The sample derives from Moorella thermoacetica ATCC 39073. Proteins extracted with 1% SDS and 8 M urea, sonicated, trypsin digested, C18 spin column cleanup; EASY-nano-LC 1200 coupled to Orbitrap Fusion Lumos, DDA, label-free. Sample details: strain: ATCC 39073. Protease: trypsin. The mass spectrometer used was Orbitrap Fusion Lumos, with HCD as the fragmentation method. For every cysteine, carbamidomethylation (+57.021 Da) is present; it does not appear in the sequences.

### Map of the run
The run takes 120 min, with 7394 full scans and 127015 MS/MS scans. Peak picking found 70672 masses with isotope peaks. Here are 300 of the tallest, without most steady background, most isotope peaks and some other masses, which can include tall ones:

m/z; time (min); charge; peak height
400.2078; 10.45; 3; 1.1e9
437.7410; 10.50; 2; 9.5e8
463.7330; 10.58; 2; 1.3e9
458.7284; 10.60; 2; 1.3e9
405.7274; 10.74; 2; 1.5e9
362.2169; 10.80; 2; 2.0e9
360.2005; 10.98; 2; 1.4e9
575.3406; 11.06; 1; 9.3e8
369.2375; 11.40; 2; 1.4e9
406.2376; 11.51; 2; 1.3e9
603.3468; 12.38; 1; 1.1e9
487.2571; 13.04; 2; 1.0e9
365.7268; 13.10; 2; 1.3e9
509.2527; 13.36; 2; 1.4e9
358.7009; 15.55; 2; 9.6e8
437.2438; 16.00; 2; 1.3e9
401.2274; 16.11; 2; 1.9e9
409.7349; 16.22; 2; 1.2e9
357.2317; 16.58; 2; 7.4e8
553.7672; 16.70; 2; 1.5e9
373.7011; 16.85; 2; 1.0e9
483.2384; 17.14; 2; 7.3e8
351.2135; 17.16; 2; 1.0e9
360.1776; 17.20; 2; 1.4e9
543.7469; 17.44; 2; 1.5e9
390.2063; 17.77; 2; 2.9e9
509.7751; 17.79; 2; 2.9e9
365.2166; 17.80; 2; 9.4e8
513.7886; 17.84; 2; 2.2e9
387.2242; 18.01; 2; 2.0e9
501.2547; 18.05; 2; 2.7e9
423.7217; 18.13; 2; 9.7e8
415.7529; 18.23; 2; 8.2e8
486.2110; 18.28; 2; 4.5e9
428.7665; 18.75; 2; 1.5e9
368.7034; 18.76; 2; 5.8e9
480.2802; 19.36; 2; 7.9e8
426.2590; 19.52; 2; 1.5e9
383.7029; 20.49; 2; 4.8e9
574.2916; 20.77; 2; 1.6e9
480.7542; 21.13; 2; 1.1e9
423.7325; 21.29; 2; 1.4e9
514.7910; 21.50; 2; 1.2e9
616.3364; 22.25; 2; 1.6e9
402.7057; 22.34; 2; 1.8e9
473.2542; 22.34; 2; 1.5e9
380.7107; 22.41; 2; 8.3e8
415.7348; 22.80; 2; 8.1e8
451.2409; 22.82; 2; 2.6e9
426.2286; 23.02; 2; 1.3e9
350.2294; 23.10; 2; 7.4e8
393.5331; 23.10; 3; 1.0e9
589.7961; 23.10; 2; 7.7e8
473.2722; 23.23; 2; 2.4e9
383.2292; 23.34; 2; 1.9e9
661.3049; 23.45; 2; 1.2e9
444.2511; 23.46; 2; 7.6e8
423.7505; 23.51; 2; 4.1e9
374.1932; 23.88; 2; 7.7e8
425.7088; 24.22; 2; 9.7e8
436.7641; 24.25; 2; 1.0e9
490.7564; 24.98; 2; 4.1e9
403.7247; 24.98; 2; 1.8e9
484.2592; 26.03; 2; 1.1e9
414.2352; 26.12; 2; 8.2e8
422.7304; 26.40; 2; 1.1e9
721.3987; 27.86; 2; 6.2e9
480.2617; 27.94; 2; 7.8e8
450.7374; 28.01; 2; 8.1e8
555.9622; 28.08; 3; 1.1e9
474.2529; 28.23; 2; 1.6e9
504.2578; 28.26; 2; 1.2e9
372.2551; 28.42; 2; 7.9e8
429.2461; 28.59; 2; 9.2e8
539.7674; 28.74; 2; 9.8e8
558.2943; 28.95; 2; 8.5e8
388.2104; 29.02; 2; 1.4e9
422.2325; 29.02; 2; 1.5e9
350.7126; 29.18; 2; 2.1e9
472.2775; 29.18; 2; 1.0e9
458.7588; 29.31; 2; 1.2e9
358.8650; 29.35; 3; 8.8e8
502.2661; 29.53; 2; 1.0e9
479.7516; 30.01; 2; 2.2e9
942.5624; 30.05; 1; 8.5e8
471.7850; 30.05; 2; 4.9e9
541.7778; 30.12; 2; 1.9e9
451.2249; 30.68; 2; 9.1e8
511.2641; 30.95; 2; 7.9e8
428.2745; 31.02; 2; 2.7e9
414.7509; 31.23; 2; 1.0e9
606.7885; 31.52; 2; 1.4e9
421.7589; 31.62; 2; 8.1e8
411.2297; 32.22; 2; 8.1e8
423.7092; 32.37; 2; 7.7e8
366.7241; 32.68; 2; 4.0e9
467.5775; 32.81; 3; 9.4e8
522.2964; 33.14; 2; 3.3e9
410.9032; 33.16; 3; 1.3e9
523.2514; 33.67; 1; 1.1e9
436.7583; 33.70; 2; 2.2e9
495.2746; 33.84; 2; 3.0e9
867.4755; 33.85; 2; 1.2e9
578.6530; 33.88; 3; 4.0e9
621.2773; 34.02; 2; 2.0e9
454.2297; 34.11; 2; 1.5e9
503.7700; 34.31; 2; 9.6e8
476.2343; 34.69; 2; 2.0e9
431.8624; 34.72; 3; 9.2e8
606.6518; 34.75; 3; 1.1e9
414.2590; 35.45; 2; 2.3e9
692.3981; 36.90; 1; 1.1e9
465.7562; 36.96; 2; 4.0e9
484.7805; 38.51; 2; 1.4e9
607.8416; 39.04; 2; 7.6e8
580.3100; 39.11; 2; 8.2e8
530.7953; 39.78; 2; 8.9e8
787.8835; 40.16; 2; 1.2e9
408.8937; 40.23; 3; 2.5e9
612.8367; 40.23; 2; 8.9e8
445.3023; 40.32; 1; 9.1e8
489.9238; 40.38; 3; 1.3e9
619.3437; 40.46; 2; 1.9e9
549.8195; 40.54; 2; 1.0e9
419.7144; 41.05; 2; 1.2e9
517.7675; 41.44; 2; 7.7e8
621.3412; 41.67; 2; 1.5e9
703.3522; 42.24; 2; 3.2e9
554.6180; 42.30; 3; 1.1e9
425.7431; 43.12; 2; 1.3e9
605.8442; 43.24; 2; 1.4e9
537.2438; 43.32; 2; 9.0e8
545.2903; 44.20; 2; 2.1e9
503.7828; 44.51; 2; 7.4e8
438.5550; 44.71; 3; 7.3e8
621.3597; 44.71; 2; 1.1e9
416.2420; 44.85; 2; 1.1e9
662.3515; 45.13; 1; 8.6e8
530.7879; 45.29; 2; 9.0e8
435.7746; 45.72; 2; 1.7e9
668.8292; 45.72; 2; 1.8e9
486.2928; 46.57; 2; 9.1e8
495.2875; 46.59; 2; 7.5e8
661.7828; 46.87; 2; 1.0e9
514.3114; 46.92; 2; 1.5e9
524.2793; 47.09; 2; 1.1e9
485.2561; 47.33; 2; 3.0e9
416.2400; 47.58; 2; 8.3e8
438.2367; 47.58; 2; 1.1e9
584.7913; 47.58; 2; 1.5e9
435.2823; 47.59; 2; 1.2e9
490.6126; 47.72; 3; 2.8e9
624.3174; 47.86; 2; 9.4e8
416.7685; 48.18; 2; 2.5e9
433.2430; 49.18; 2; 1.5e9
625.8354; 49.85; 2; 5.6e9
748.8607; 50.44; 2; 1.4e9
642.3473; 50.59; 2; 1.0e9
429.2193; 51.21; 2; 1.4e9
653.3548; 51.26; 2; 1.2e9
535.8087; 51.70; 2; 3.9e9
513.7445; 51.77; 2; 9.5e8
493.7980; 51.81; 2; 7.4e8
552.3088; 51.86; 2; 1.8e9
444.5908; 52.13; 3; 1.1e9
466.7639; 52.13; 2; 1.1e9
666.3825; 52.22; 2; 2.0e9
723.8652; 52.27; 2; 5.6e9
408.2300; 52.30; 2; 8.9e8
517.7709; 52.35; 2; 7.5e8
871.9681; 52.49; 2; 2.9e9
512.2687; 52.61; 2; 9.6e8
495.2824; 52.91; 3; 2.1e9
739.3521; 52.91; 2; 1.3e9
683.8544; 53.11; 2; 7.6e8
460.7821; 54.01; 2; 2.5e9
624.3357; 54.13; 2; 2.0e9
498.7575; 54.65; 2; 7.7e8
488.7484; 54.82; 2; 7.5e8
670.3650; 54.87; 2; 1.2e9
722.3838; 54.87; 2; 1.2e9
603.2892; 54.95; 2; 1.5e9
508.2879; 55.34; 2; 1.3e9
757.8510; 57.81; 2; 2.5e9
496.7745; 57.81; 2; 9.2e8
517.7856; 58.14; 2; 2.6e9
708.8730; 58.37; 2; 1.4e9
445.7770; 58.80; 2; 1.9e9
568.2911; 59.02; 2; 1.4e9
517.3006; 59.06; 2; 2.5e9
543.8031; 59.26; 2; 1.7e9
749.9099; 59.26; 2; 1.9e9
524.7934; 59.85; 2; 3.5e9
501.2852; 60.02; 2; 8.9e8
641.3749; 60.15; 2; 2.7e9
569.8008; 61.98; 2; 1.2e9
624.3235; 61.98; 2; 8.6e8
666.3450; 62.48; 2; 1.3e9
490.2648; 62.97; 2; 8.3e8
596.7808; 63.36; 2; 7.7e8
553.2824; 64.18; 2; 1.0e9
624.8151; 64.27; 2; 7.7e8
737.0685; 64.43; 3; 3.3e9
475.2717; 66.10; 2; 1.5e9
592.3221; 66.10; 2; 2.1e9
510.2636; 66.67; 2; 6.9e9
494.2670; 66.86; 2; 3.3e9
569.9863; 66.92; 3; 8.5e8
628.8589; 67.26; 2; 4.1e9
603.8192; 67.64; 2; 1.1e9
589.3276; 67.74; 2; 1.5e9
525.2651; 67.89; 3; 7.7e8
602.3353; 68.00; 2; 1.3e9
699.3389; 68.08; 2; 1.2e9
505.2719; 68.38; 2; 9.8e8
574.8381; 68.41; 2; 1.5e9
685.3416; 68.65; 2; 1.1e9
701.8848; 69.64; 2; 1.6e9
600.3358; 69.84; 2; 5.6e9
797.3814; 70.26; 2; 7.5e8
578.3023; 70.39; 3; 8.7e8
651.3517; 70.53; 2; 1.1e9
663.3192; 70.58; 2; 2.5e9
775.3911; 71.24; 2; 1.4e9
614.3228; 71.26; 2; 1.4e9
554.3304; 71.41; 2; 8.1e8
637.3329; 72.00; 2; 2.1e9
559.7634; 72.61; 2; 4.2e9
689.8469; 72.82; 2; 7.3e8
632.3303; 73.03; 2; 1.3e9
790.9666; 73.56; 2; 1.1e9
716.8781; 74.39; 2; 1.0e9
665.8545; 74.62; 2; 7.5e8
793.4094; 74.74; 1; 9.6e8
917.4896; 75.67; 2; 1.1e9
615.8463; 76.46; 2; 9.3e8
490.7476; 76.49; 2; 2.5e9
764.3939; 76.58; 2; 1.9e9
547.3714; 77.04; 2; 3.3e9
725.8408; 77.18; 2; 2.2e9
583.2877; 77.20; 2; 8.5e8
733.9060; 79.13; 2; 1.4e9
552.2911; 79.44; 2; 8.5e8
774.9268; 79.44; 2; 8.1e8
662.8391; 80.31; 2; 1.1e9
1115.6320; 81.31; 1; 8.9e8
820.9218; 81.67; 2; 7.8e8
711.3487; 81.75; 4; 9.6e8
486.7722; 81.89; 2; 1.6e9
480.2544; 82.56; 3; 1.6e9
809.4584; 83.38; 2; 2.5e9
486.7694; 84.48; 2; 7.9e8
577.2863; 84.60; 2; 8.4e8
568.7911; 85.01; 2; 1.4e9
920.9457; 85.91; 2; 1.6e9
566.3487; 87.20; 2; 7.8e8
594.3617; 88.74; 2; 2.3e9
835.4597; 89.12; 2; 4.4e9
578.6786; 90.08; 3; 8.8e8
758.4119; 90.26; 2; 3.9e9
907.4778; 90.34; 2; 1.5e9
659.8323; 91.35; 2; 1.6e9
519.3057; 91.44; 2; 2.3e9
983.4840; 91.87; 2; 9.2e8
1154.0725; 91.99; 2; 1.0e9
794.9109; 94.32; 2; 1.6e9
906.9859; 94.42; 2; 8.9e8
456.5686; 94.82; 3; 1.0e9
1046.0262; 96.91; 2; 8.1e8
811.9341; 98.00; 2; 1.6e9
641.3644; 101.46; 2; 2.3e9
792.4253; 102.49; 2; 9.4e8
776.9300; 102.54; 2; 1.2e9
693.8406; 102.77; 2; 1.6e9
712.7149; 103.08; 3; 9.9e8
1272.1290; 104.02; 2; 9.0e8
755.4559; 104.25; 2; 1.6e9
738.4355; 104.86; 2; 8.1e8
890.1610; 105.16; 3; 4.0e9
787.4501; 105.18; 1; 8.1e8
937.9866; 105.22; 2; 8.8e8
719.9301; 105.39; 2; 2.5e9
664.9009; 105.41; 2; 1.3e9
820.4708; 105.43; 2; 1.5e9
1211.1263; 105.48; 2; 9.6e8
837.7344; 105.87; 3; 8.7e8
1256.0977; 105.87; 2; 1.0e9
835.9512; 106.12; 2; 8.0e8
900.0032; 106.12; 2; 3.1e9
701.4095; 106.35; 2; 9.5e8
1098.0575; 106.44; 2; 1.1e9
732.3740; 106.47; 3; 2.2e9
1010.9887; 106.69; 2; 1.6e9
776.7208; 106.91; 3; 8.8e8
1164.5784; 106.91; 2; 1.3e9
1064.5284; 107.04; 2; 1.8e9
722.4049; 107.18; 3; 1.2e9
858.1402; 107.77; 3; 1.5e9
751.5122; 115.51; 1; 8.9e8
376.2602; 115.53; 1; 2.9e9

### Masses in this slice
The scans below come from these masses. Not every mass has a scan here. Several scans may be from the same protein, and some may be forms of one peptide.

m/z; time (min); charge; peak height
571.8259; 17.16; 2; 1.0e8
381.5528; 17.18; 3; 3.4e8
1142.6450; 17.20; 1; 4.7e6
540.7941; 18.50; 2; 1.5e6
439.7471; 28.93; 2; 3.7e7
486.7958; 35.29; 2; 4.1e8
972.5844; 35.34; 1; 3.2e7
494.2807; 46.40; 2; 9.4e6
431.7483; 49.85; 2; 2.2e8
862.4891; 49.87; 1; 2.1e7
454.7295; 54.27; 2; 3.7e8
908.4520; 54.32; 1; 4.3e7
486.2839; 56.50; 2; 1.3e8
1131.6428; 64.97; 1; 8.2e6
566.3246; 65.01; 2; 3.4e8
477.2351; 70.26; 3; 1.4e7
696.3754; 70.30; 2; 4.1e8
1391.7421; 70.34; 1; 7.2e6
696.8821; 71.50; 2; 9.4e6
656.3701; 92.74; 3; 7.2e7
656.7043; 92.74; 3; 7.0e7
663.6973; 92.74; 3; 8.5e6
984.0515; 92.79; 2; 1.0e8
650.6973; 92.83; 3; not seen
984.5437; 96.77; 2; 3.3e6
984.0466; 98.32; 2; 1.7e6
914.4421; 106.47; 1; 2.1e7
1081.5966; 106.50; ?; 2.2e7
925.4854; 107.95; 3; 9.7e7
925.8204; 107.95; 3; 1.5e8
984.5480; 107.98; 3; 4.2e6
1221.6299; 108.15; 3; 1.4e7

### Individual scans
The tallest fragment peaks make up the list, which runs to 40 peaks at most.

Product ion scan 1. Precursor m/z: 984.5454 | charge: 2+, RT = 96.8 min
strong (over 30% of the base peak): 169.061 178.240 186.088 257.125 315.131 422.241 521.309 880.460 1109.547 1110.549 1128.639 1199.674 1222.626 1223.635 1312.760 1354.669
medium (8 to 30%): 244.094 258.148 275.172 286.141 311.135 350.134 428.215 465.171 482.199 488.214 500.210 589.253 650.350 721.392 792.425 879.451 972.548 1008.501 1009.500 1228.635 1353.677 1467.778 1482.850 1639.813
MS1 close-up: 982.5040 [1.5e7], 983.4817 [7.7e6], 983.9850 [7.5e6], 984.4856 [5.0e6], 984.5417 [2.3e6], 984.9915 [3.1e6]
Rank 1: AANDLGIIAGVTTNPSLIAR as its M+1 isotope
Confidence: 55%
Other contenders: AAN(deam)DLGIIAGVTTNPSLIAR (20%)
The extra dalton could be deamidation or an isotope peak.
Peak labels, taking the likeliest candidate:
b3: 257.125
internal DLG: 286.141
b10-NH3: 879.451
b10-NH3 isotope: 880.460
y9: 972.548
y11: 1128.639
y12: 1199.674
y13: 1312.760

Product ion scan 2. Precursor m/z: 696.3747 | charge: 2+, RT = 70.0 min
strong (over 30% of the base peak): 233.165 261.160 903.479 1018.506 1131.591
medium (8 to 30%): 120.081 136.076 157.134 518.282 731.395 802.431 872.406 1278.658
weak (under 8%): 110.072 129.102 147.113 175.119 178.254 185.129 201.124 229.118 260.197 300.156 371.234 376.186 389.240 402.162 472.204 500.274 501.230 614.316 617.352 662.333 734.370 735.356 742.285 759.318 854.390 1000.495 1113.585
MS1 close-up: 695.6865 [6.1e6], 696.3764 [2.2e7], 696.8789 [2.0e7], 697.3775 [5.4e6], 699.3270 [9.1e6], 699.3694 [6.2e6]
Rank 1: IFIDTANVEEIK
Confidence: 99%
Peak labels:
imm. F: 120.081
y1-H2O: 129.102
y1: 147.113
internal ID-CO: 201.124
internal ID: 229.118
a2: 233.165
y2: 260.197
b2: 261.160
internal FID: 376.186
y3: 389.240
internal DTAN: 402.162
internal NVEE: 472.204
y4-H2O: 500.274
y4: 518.282
y5: 617.352
y6: 731.395
y7: 802.431
y8: 903.479
y9-H2O: 1000.495
y9: 1018.506
y10-H2O: 1113.585
y10: 1131.591
y11: 1278.658

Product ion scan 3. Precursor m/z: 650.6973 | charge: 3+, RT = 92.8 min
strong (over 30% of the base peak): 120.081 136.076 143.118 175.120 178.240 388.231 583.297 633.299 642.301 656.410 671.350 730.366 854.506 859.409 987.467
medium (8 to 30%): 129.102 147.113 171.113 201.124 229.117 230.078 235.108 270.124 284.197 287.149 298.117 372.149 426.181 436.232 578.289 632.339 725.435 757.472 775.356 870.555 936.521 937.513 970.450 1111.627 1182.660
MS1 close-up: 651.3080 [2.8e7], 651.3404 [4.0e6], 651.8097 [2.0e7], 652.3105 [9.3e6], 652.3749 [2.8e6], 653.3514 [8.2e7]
Rank 1: AANDLGIIAGVTTN(-nh3)PSLIAR
Confidence: 35%
Peak labels:
y1: 175.120
b4: 372.149
y6: 656.410
y9-H2O: 937.513
y11: 1111.627
y12: 1182.660

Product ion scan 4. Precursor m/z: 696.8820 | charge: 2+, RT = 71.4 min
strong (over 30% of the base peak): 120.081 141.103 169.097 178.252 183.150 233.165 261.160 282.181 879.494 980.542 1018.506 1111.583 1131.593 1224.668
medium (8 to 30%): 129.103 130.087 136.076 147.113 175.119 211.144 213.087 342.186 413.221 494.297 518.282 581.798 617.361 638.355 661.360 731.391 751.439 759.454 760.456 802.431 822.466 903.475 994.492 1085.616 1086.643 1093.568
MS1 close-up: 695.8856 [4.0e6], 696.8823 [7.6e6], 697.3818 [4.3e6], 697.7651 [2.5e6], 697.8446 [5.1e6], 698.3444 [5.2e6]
Rank 1: IFIDTANVEEIK as its M+1 isotope
Confidence: 90%
Peak labels:
imm. F: 120.081
y1-H2O: 129.103
y1-NH3: 130.087
y1: 147.113
a2: 233.165
b2: 261.160
y4: 518.282
b6: 661.360
y6: 731.391
y7: 802.431
y8: 903.475
y9: 1018.506
y10: 1131.593

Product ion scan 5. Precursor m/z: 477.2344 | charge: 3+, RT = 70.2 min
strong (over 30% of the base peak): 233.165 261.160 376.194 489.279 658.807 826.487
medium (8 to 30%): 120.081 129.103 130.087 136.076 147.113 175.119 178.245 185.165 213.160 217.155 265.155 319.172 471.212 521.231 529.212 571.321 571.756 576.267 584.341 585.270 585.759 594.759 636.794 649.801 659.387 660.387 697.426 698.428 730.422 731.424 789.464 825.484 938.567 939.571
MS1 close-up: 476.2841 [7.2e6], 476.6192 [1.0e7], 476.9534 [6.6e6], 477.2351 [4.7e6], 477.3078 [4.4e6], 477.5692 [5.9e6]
Rank 1: IFIDTANVEEIK, carrying a calcium ion in place of two protons (+37.947 Da) at an undetermined site
Confidence: 40%
Peak labels:
imm. F: 120.081
y1-H2O: 129.103
y1-NH3: 130.087
y1: 147.113
a2: 233.165
b2: 261.160
y8 2+: 471.212
b4: 489.279
y10-H2O 2+: 576.267
y10 2+: 585.270
y11-H2O 2+: 649.801
y11 2+: 658.807

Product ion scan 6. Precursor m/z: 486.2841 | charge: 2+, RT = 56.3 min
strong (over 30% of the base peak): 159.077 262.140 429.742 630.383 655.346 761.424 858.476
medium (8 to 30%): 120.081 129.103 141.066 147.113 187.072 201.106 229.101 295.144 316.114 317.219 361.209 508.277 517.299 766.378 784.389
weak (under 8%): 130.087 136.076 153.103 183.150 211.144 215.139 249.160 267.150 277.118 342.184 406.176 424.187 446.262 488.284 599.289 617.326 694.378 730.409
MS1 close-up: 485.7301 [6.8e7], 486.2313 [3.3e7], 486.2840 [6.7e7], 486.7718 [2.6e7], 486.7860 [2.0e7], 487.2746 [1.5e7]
Rank 1: IPMIAEGLK
Confidence: 99%
Peak labels:
y1-H2O: 129.103
y1-NH3: 130.087
y1: 147.113
a2: 183.150
internal PM-CO: 201.106
b2: 211.144
internal PM: 229.101
y3: 317.219
b3: 342.184
y8 2+: 429.742
y4: 446.262
y5: 517.299
internal PMIAEG: 599.289
y6: 630.383
b6: 655.346
y7: 761.424
y8: 858.476
Probably mixed in: DAEFFVDK (2+), giving b2 187.072, y2 262.140, b3 316.114, y3 361.209, y4 508.277, y6 784.389

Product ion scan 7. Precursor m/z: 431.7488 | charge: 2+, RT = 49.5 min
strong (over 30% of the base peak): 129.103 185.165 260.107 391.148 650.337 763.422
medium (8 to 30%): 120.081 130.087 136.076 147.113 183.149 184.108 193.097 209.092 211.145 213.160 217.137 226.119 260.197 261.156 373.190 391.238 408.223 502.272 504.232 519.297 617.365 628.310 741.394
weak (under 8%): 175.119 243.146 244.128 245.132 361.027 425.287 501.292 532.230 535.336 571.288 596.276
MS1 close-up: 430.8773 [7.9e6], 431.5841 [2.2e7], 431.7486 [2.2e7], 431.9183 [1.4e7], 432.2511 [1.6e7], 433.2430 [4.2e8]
Rank 1: VLMQMLK
Confidence: 99%
Peak labels:
y1-H2O: 129.103
y1-NH3: 130.087
y1: 147.113
a2: 185.165
b2: 213.160
internal LM-CO: 217.137
internal LM: 245.132
internal MQ: 260.107
y2: 260.197
internal LMQ: 373.190
internal MQM: 391.148
y3: 391.238
y4-NH3: 502.272
internal LMQM: 504.232
y4: 519.297
y5: 650.337
y6: 763.422
Probably mixed in: VNKPLLGYFNK (3+), giving y2 261.156, y3 408.223, y4 571.288, y5 628.310, y6 741.394

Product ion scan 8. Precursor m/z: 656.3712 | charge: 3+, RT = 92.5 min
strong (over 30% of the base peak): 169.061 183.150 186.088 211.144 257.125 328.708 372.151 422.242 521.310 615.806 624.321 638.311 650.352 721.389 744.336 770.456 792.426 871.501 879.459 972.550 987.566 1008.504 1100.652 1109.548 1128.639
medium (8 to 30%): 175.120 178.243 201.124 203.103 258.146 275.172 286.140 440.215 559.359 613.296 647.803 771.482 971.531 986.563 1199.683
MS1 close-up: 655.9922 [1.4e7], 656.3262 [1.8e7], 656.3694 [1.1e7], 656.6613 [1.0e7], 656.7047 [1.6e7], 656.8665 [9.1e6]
Rank 1: AANDLGIIAGVTTNPSLIAR
Confidence: 95%
Peak labels:
y1: 175.120
b3: 257.125
internal GVT: 258.146
internal DLG: 286.140
y6 2+: 328.708
b4: 372.151
y5: 559.359
b7-NH3: 638.311
y7: 770.456
y8: 871.501
b10-NH3: 879.459
y9: 972.550
y11: 1128.639
y12: 1199.683

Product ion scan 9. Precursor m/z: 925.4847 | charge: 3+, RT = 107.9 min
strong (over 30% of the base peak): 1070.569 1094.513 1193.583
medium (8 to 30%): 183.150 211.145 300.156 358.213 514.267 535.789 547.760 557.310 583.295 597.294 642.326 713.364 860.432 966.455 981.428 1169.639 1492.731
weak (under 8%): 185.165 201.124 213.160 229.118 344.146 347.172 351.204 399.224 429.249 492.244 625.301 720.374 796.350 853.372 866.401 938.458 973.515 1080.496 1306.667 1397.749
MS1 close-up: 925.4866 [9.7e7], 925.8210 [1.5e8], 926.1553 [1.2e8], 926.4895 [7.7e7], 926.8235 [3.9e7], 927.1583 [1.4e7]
Rank 1: LDDISHDGLQVIADIVPIFAQYGFK
Confidence: 99%
Peak labels:
internal PI-CO: 183.150
internal VI-CO: 185.165
a2: 201.124
internal PI: 211.145
internal VI: 213.160
b2: 229.118
internal IAD: 300.156
b3: 344.146
internal FAQ: 347.172
y3: 351.204
internal PIF: 358.213
internal VIAD: 399.224
internal PIFA: 429.249
y4: 514.267
y9 2+: 535.789
b10 2+: 547.760
internal PIFAQ: 557.310
b11 2+: 597.294
y5-NH3: 625.301
y5: 642.326
y6: 713.364
internal PIFAQY: 720.374
b7: 796.350
b8: 853.372
y7: 860.432
a9: 938.458
b9: 966.455
y8: 973.515
y9: 1070.569
b10: 1094.513
y10: 1169.639
b11: 1193.583
b12: 1306.667
y12: 1397.749
b14: 1492.731

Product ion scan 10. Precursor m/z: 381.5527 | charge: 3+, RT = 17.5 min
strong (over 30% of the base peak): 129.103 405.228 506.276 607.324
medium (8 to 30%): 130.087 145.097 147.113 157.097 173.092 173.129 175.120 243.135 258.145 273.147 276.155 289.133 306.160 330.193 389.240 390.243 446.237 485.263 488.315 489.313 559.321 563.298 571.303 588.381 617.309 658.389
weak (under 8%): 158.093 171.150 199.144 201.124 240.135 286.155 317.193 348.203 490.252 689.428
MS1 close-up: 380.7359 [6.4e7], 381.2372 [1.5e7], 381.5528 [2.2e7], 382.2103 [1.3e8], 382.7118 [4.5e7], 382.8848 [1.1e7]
Rank 1: HPLHVLEAAR
Confidence: 99%
Peak labels:
y1-NH3: 158.093
y1: 175.120
b4 2+: 243.135
y3: 317.193
b3-H2O: 330.193
b3: 348.203
y4: 446.237
b4: 485.263
y5: 559.321
y6: 658.389
Probably mixed in: GVTTVMR (2+), giving b2 157.097, b3 258.145, y2 306.160, y3 405.228, y4 506.276, y5 607.324

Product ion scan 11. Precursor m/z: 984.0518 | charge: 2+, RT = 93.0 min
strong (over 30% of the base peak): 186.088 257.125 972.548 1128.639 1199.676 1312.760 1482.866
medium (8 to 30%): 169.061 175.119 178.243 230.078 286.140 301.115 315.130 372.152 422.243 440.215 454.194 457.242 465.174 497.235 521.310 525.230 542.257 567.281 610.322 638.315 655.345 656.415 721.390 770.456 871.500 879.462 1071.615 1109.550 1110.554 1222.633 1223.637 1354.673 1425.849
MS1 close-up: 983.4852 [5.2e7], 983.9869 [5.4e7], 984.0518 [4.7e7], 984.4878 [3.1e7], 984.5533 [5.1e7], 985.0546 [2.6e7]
The same neutral mass as scan 8, in a different charge state. Recurring here: scan 8's b3, b4, y1, y7, y8, y9, y11 and y12.
Rank 1: AANDLGIIAGVTTNPSLIAR
Confidence: 98%
Peak labels:
y1: 175.119
internal ND: 230.078
b3: 257.125
internal DLG: 286.140
internal AND: 301.115
b4: 372.152
b6-NH3: 525.230
b6: 542.257
b7-NH3: 638.315
b7: 655.345
y6: 656.415
y7: 770.456
y8: 871.500
b10-NH3: 879.462
y9: 972.548
y10: 1071.615
y11: 1128.639
y12: 1199.676
y13: 1312.760
y14: 1425.849
y15: 1482.866
Probably mixed in: GQAAGDLMITESAAEVFQK (2+), giving b2 186.088, y3 422.243, y4 521.310, y6 721.390, y10 1109.550, y11 1222.633

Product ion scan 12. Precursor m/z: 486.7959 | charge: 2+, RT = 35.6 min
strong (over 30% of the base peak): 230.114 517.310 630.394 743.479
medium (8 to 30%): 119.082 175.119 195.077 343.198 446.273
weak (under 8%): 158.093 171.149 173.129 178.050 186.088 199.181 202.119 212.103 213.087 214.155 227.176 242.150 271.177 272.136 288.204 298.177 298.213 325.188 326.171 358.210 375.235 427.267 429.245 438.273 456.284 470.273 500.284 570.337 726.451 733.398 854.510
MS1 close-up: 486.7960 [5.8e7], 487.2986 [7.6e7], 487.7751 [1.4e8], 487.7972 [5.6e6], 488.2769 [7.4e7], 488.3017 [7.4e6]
Rank 1: TQIIAASIR
Confidence: 99%
Peak labels:
y1-NH3: 158.093
y1: 175.119
internal II-CO: 199.181
a2: 202.119
b2-H2O: 212.103
b2-NH3: 213.087
internal QI-CO: 214.155
internal II: 227.176
b2: 230.114
internal QI: 242.150
y2-NH3: 271.177
y2: 288.204
internal IIA: 298.213
b3-H2O: 325.188
b3-NH3: 326.171
b3: 343.198
y3-NH3: 358.210
y3: 375.235
y8-H2O 2+: 427.267
y4-NH3: 429.245
b4-H2O: 438.273
y4: 446.273
b4: 456.284
y5-NH3: 500.284
y5: 517.310
y6: 630.394
y7-NH3: 726.451
y7: 743.479
y8-NH3: 854.510

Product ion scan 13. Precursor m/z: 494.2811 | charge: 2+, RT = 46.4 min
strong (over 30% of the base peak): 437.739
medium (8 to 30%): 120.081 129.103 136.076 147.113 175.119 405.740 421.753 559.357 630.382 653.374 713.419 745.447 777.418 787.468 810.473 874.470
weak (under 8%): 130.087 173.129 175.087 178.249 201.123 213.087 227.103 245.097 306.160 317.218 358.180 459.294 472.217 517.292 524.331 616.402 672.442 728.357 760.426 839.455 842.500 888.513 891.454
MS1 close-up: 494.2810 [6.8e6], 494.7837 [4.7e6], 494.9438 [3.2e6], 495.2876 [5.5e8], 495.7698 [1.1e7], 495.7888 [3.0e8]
Relative to scan 6, the neutral mass is about 15.99 Da heavier. Shared peaks include that scan's y1, y3 and y6. Moved by the same mass, divided by the ion's charge: that scan's b3 to 358.180, y7 to 777.418, y8 to 874.470, y8 2+ to 437.739.
Rank 1: IPM(ox)IAEGLK
Confidence: 99%
Peak labels:
y1-H2O: 129.103
y1-NH3: 130.087
y1: 147.113
internal PM(ox): 245.097
y3: 317.218
b3: 358.180
y8-CH4SO 2+: 405.740
y8 2+: 437.739
y6: 630.382
y7-CH4SO: 713.419
y7: 777.418
y8-CH4SO: 810.473
y8: 874.470

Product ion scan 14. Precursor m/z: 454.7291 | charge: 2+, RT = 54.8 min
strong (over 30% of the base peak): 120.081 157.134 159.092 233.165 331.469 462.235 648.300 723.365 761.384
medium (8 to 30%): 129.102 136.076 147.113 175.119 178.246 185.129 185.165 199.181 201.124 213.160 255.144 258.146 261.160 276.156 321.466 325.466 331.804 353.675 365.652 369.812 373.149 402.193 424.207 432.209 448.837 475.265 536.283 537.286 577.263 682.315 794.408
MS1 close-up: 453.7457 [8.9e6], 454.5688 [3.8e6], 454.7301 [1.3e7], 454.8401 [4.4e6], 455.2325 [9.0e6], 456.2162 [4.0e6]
Rank 1: FLADWEK
Confidence: 99%
Peak labels:
imm. F: 120.081
y1-H2O: 129.102
y1: 147.113
internal LA-CO: 157.134
imm. W: 159.092
internal LA: 185.129
a2: 233.165
y2-H2O: 258.146
b2: 261.160
y2: 276.156
internal ADW: 373.149
y3: 462.235
y4: 577.263
y5: 648.300
y6: 761.384

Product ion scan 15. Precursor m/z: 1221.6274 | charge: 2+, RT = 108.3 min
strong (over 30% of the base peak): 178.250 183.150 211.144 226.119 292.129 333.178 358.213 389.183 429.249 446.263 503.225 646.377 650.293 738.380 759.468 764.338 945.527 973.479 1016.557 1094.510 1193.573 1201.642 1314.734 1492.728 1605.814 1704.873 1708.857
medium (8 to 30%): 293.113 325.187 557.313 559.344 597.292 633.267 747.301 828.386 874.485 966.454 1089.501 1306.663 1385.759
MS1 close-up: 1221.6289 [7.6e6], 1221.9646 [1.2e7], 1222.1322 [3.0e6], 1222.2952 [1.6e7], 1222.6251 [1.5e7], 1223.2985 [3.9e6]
Relative to scan 9, this peptide measures about 332.19 Da lighter. Recurring here: that scan's b9, b10, b11, b11 2+, b12 and b14. Moved by the same mass: that scan's y9 to 738.380 (y6 here).
Rank 1: LDDISHDGLQVIADIVPIFAQY
Confidence: 90%
Peak labels:
y2-H2O: 292.129
y2-NH3: 293.113
internal PIF: 358.213
internal PIFA: 429.249
b11 2+: 597.292
y6: 738.380
b9: 966.454
b10: 1094.510
b11: 1193.573
b12: 1306.663
b14: 1492.728
b15: 1605.814
b16: 1704.873

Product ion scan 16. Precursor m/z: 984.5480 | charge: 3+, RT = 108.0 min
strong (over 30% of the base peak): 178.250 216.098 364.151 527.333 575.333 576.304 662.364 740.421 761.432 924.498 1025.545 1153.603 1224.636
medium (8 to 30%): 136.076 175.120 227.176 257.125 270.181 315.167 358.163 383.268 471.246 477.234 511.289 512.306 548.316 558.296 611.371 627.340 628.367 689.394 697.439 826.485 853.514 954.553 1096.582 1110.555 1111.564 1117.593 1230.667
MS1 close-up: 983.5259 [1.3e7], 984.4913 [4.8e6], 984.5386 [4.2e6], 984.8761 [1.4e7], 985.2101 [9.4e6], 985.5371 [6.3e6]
Rank 1: TNVTLVFSANQALLAALAGATYVSPFVGR
Confidence: 90%
Peak labels:
imm. Y: 136.076
y1: 175.120
b2: 216.098
internal LL: 227.176
b3: 315.167
b5-H2O: 511.289
y5: 575.333
b6: 628.367
y6: 662.364
y7: 761.432
y8: 924.498
y9: 1025.545
y10: 1096.582
y11: 1153.603
y12: 1224.636

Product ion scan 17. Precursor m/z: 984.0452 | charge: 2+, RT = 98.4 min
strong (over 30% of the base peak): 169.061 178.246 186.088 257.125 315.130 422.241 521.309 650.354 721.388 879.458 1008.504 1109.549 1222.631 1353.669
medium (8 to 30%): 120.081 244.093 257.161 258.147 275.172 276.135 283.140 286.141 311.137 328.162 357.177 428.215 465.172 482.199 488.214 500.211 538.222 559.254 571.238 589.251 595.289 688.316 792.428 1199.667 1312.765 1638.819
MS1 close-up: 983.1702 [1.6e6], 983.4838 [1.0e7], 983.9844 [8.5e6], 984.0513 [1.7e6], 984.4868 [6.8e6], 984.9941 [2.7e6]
Same precursor as scan 11, but 5 min later. Recurring here: scan 11's b3, y12 and y13.
Rank 1: AANDLGIIAGVTTNPSLIAR
Confidence: 55%
Peak labels:
b3: 257.125
b10-NH3: 879.458
y12: 1199.667
y13: 1312.765
Probably mixed in: GQAAGDLMITESAAEVFQK (2+), giving b2 186.088, y2 275.172, b4 328.162, y3 422.241, b6 500.211, y4 521.309, y5 650.354, y6 721.388, y7 792.428, y9 1008.504, y10 1109.549, y11 1222.631, y12 1353.669

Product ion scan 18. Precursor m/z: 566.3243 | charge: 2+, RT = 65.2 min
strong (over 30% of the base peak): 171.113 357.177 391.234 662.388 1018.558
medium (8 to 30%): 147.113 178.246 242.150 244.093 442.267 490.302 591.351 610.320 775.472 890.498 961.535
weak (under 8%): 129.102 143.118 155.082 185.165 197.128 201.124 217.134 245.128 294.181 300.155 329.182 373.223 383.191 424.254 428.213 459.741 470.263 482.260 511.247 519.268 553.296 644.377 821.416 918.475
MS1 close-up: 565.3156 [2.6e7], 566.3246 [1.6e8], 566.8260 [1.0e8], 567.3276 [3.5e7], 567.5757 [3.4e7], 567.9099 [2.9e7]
Rank 1: LGADIATVPFK
Confidence: 99%
Peak labels:
y1-H2O: 129.102
a2: 143.118
y1: 147.113
b2: 171.113
internal VP: 197.128
internal TV: 201.124
internal PF-CO: 217.134
b3: 242.150
internal GAD: 244.093
internal PF: 245.128
y2: 294.181
internal ADI: 300.155
a4: 329.182
b4: 357.177
y3-H2O: 373.223
y3: 391.234
a5: 442.267
b5: 470.263
y4: 490.302
y5: 591.351
y6-H2O: 644.377
y6: 662.388
y7: 775.472
y8: 890.498
y9: 961.535
y10: 1018.558

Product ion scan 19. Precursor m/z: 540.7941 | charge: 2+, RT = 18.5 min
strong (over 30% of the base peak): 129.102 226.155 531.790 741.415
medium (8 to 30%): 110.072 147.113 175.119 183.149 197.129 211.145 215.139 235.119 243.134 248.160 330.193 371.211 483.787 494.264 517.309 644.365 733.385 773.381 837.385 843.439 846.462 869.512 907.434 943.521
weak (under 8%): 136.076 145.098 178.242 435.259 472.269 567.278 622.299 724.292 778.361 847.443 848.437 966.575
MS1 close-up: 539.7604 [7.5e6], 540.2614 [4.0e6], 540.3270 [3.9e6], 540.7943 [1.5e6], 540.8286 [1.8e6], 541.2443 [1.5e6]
Rank 1: HPLTDTGLAR
Confidence: 99%
Peak labels:
imm. H: 110.072
y1: 175.119
b2: 235.119
b3-H2O: 330.193
y9 2+: 472.269
y5: 517.309
precursor-H2O 2+: 531.790
y7: 733.385
y8: 846.462
y9: 943.521

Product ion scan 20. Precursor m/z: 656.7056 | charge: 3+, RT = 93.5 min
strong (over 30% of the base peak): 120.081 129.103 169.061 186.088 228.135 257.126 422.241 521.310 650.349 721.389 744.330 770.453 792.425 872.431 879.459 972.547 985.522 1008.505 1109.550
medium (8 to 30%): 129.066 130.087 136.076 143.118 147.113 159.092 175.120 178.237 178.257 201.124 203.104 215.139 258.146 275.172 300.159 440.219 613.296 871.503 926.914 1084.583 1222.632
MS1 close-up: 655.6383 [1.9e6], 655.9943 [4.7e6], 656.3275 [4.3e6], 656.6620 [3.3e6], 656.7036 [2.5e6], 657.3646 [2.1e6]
Rank 1: AANDLGIIAGVTTNPSLIAR as its M+1 isotope
Confidence: 85%
Peak labels:
y1: 175.120
b3: 257.126
y7: 770.453
y8: 871.503
b10-NH3: 879.459
y9: 972.547

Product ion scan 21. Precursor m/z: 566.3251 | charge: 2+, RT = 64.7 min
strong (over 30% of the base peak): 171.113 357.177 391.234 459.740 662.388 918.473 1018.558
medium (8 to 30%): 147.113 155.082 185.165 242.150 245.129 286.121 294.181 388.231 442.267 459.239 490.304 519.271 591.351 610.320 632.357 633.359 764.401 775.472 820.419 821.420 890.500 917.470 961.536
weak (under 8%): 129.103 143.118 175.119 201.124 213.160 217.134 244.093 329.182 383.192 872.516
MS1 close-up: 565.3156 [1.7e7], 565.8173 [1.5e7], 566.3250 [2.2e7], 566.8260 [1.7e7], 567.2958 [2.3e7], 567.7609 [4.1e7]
Same precursor as scan 18. Shared peaks include that scan's y3, y4, y5, y6, y7, y8, y9 and y10.
Rank 1: LGADIATVPFK
Confidence: 99%
Peak labels:
y1-H2O: 129.103
a2: 143.118
y1: 147.113
b2: 171.113
internal TV: 201.124
internal PF-CO: 217.134
b3: 242.150
internal GAD: 244.093
internal PF: 245.129
y2: 294.181
a4: 329.182
b4: 357.177
y3: 391.234
y4: 490.304
y5: 591.351
y6: 662.388
y7: 775.472
y8: 890.500
y9: 961.536
y10: 1018.558

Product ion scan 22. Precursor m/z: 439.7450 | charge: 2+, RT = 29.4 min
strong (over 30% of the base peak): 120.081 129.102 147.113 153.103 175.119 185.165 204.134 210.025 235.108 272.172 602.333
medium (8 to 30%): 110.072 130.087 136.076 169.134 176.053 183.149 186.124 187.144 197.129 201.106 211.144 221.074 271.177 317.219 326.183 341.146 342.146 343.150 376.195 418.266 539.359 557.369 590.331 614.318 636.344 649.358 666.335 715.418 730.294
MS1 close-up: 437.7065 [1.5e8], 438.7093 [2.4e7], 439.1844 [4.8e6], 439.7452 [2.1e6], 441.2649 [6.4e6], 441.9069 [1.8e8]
Rank 1: VLMQM(ox)LK
Confidence: 50%
Other contenders: VLM(ox)QMLK (40%)
Localization is not certain.
Peak labels, taking the likeliest candidate:
y1-H2O: 129.102
y1-NH3: 130.087
y1: 147.113
a2: 185.165
b3-H2O: 326.183
y5-CH4SO: 602.333
y5: 666.335
y6-CH4SO: 715.418

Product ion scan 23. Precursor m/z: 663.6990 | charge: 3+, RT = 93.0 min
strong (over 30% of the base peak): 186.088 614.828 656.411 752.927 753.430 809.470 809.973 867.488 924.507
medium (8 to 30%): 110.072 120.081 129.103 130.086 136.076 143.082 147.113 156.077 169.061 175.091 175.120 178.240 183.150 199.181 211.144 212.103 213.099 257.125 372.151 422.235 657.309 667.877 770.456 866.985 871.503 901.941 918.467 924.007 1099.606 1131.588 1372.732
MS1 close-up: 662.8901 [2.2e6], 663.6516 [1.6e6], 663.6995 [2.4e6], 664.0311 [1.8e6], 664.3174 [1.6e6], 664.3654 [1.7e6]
Rank 1: unknown

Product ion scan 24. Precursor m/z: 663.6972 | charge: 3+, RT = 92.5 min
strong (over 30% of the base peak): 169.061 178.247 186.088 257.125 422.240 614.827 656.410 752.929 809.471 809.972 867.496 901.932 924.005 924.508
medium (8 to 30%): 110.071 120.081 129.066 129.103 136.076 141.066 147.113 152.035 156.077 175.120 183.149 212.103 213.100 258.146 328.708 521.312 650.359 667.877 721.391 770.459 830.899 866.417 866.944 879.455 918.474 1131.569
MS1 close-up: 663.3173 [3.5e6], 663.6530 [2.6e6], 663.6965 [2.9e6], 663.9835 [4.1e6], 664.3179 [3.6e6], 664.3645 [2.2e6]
Rank 1: no peptide assigned

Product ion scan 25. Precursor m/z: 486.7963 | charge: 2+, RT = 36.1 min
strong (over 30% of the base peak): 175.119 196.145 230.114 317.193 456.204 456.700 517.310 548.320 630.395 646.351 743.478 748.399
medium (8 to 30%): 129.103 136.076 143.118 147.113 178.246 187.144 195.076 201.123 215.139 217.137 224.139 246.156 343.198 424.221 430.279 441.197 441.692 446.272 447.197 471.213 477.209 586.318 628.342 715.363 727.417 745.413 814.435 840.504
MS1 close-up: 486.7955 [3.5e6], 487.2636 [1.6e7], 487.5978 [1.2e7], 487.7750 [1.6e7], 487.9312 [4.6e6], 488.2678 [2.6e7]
The same precursor as scan 12 and at about the same time. The peaks in common include scan 12's b2, b3, y1, y4, y5, y6 and y7.
Rank 1: TQIIAASIR
Confidence: 99%
Peak labels:
y1: 175.119
b2: 230.114
b3: 343.198
y4: 446.272
y5: 517.310
y6: 630.395
y7: 743.478
Probably mixed in: KLSQEEVESIAAR (3+), giving y2 246.156, y3 317.193, y4 430.279, b5 586.318, y6 646.351, b6 715.363, b7 814.435

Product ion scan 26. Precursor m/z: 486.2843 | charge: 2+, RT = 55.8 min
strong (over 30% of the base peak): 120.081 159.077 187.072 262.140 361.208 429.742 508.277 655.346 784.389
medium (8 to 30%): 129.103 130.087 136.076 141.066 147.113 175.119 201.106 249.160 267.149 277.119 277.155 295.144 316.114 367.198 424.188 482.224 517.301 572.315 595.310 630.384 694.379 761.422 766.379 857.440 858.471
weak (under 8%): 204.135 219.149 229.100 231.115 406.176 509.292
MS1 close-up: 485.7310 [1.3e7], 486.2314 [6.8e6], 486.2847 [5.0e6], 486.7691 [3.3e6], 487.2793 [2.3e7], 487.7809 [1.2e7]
Same precursor as scan 6. Recurring here: scan 6's b6, y1, y5, y6, y7, y8 and y8 2+.
Rank 1: IPMIAEGLK
Confidence: 99%
Peak labels:
y1-H2O: 129.103
y1-NH3: 130.087
y1: 147.113
y8 2+: 429.742
y5: 517.301
y6: 630.384
b6: 655.346
y7: 761.422
y8: 858.471
Probably mixed in: IYVLDYGK (2+), giving y2 204.135, b2 277.155, y3 367.198, y4 482.224, y5 595.310, y6 694.379, y7 857.440

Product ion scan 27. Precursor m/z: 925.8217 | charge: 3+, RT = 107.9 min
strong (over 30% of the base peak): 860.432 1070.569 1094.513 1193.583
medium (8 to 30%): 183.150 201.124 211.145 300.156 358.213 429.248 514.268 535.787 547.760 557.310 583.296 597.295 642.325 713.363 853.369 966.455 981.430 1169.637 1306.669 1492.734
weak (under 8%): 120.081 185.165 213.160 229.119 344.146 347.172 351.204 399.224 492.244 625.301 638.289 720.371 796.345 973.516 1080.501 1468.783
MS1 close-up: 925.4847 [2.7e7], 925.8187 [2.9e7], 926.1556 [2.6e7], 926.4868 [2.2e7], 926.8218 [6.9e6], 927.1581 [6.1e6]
Rank 1: LDDISHDGLQVIADIVPIFAQYGFK as its M+1 isotope
Confidence: 99%
Peak labels:
imm. F: 120.081
internal PI-CO: 183.150
internal VI-CO: 185.165
a2: 201.124
internal PI: 211.145
internal VI: 213.160
b2: 229.119
internal IAD: 300.156
b3: 344.146
internal FAQ: 347.172
y3: 351.204
internal PIF: 358.213
internal VIAD: 399.224
internal PIFA: 429.248
y4: 514.268
y9 2+: 535.787
b10 2+: 547.760
internal PIFAQ: 557.310
b11 2+: 597.295
y5-NH3: 625.301
y5: 642.325
y6: 713.363
internal PIFAQY: 720.371
b7: 796.345
b8: 853.369
y7: 860.432
b9: 966.455
y8: 973.516
y9: 1070.569
b10: 1094.513
y10: 1169.637
b11: 1193.583
b12: 1306.669
y13: 1468.783
b14: 1492.734

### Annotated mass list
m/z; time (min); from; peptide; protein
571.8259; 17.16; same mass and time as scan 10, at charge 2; HPLHVLEAAR; tal
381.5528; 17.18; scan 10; HPLHVLEAAR; tal
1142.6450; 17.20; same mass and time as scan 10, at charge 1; HPLHVLEAAR; tal
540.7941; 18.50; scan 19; HPLTDTGLAR; tal
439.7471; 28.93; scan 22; VLMQM(ox)LK (site uncertain); tal
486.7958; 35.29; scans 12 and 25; TQIIAASIR; tal
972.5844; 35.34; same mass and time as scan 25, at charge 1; TQIIAASIR; tal
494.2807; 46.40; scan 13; IPM(ox)IAEGLK; tal
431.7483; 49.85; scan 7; VLMQMLK; tal
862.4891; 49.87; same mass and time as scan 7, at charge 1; VLMQMLK; tal
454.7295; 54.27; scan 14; FLADWEK; tal
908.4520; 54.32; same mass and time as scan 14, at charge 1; FLADWEK; tal
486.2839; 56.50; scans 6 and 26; IPMIAEGLK; tal
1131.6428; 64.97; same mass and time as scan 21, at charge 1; LGADIATVPFK; tal
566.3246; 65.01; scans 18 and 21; LGADIATVPFK; tal
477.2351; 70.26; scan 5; IFIDTANVEEIK, carrying a calcium ion in place of two protons (+37.947 Da) at an undetermined site (only a guess); tal, if the peptide is right
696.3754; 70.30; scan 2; IFIDTANVEEIK; tal
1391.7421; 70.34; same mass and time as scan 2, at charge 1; IFIDTANVEEIK; tal
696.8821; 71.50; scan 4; IFIDTANVEEIK as its M+1 isotope; tal
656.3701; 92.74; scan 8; AANDLGIIAGVTTNPSLIAR; tal
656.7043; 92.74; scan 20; AANDLGIIAGVTTNPSLIAR as its M+1 isotope; tal
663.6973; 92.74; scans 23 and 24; unknown; -
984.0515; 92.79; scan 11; AANDLGIIAGVTTNPSLIAR; tal
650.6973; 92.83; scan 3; AANDLGIIAGVTTN(-nh3)PSLIAR (only a guess); tal, if the peptide is right
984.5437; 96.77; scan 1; AANDLGIIAGVTTNPSLIAR as its M+1 isotope (uncertain); tal, if the peptide is right
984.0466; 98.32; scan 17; AANDLGIIAGVTTNPSLIAR (uncertain); tal, if the peptide is right
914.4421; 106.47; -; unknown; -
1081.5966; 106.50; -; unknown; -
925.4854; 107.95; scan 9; LDDISHDGLQVIADIVPIFAQYGFK; tal
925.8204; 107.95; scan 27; LDDISHDGLQVIADIVPIFAQYGFK as its M+1 isotope; tal
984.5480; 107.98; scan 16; TNVTLVFSANQALLAALAGATYVSPFVGR; tal
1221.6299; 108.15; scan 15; LDDISHDGLQVIADIVPIFAQY; tal

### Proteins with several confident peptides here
- Scans 2, 4, 6, 7, 8, 9, 10, 11, 12, 13, 14, 15, 16, 18, 19, 20, 21, 22, 25, 26 and 27: 12 peptides of Probable transaldolase (tal, Q2RFV4). These scans cover residues 3-34, 84-92 and 104-211 of its 215 residues. Scans 1, 3, 5 and 17 may belong here too.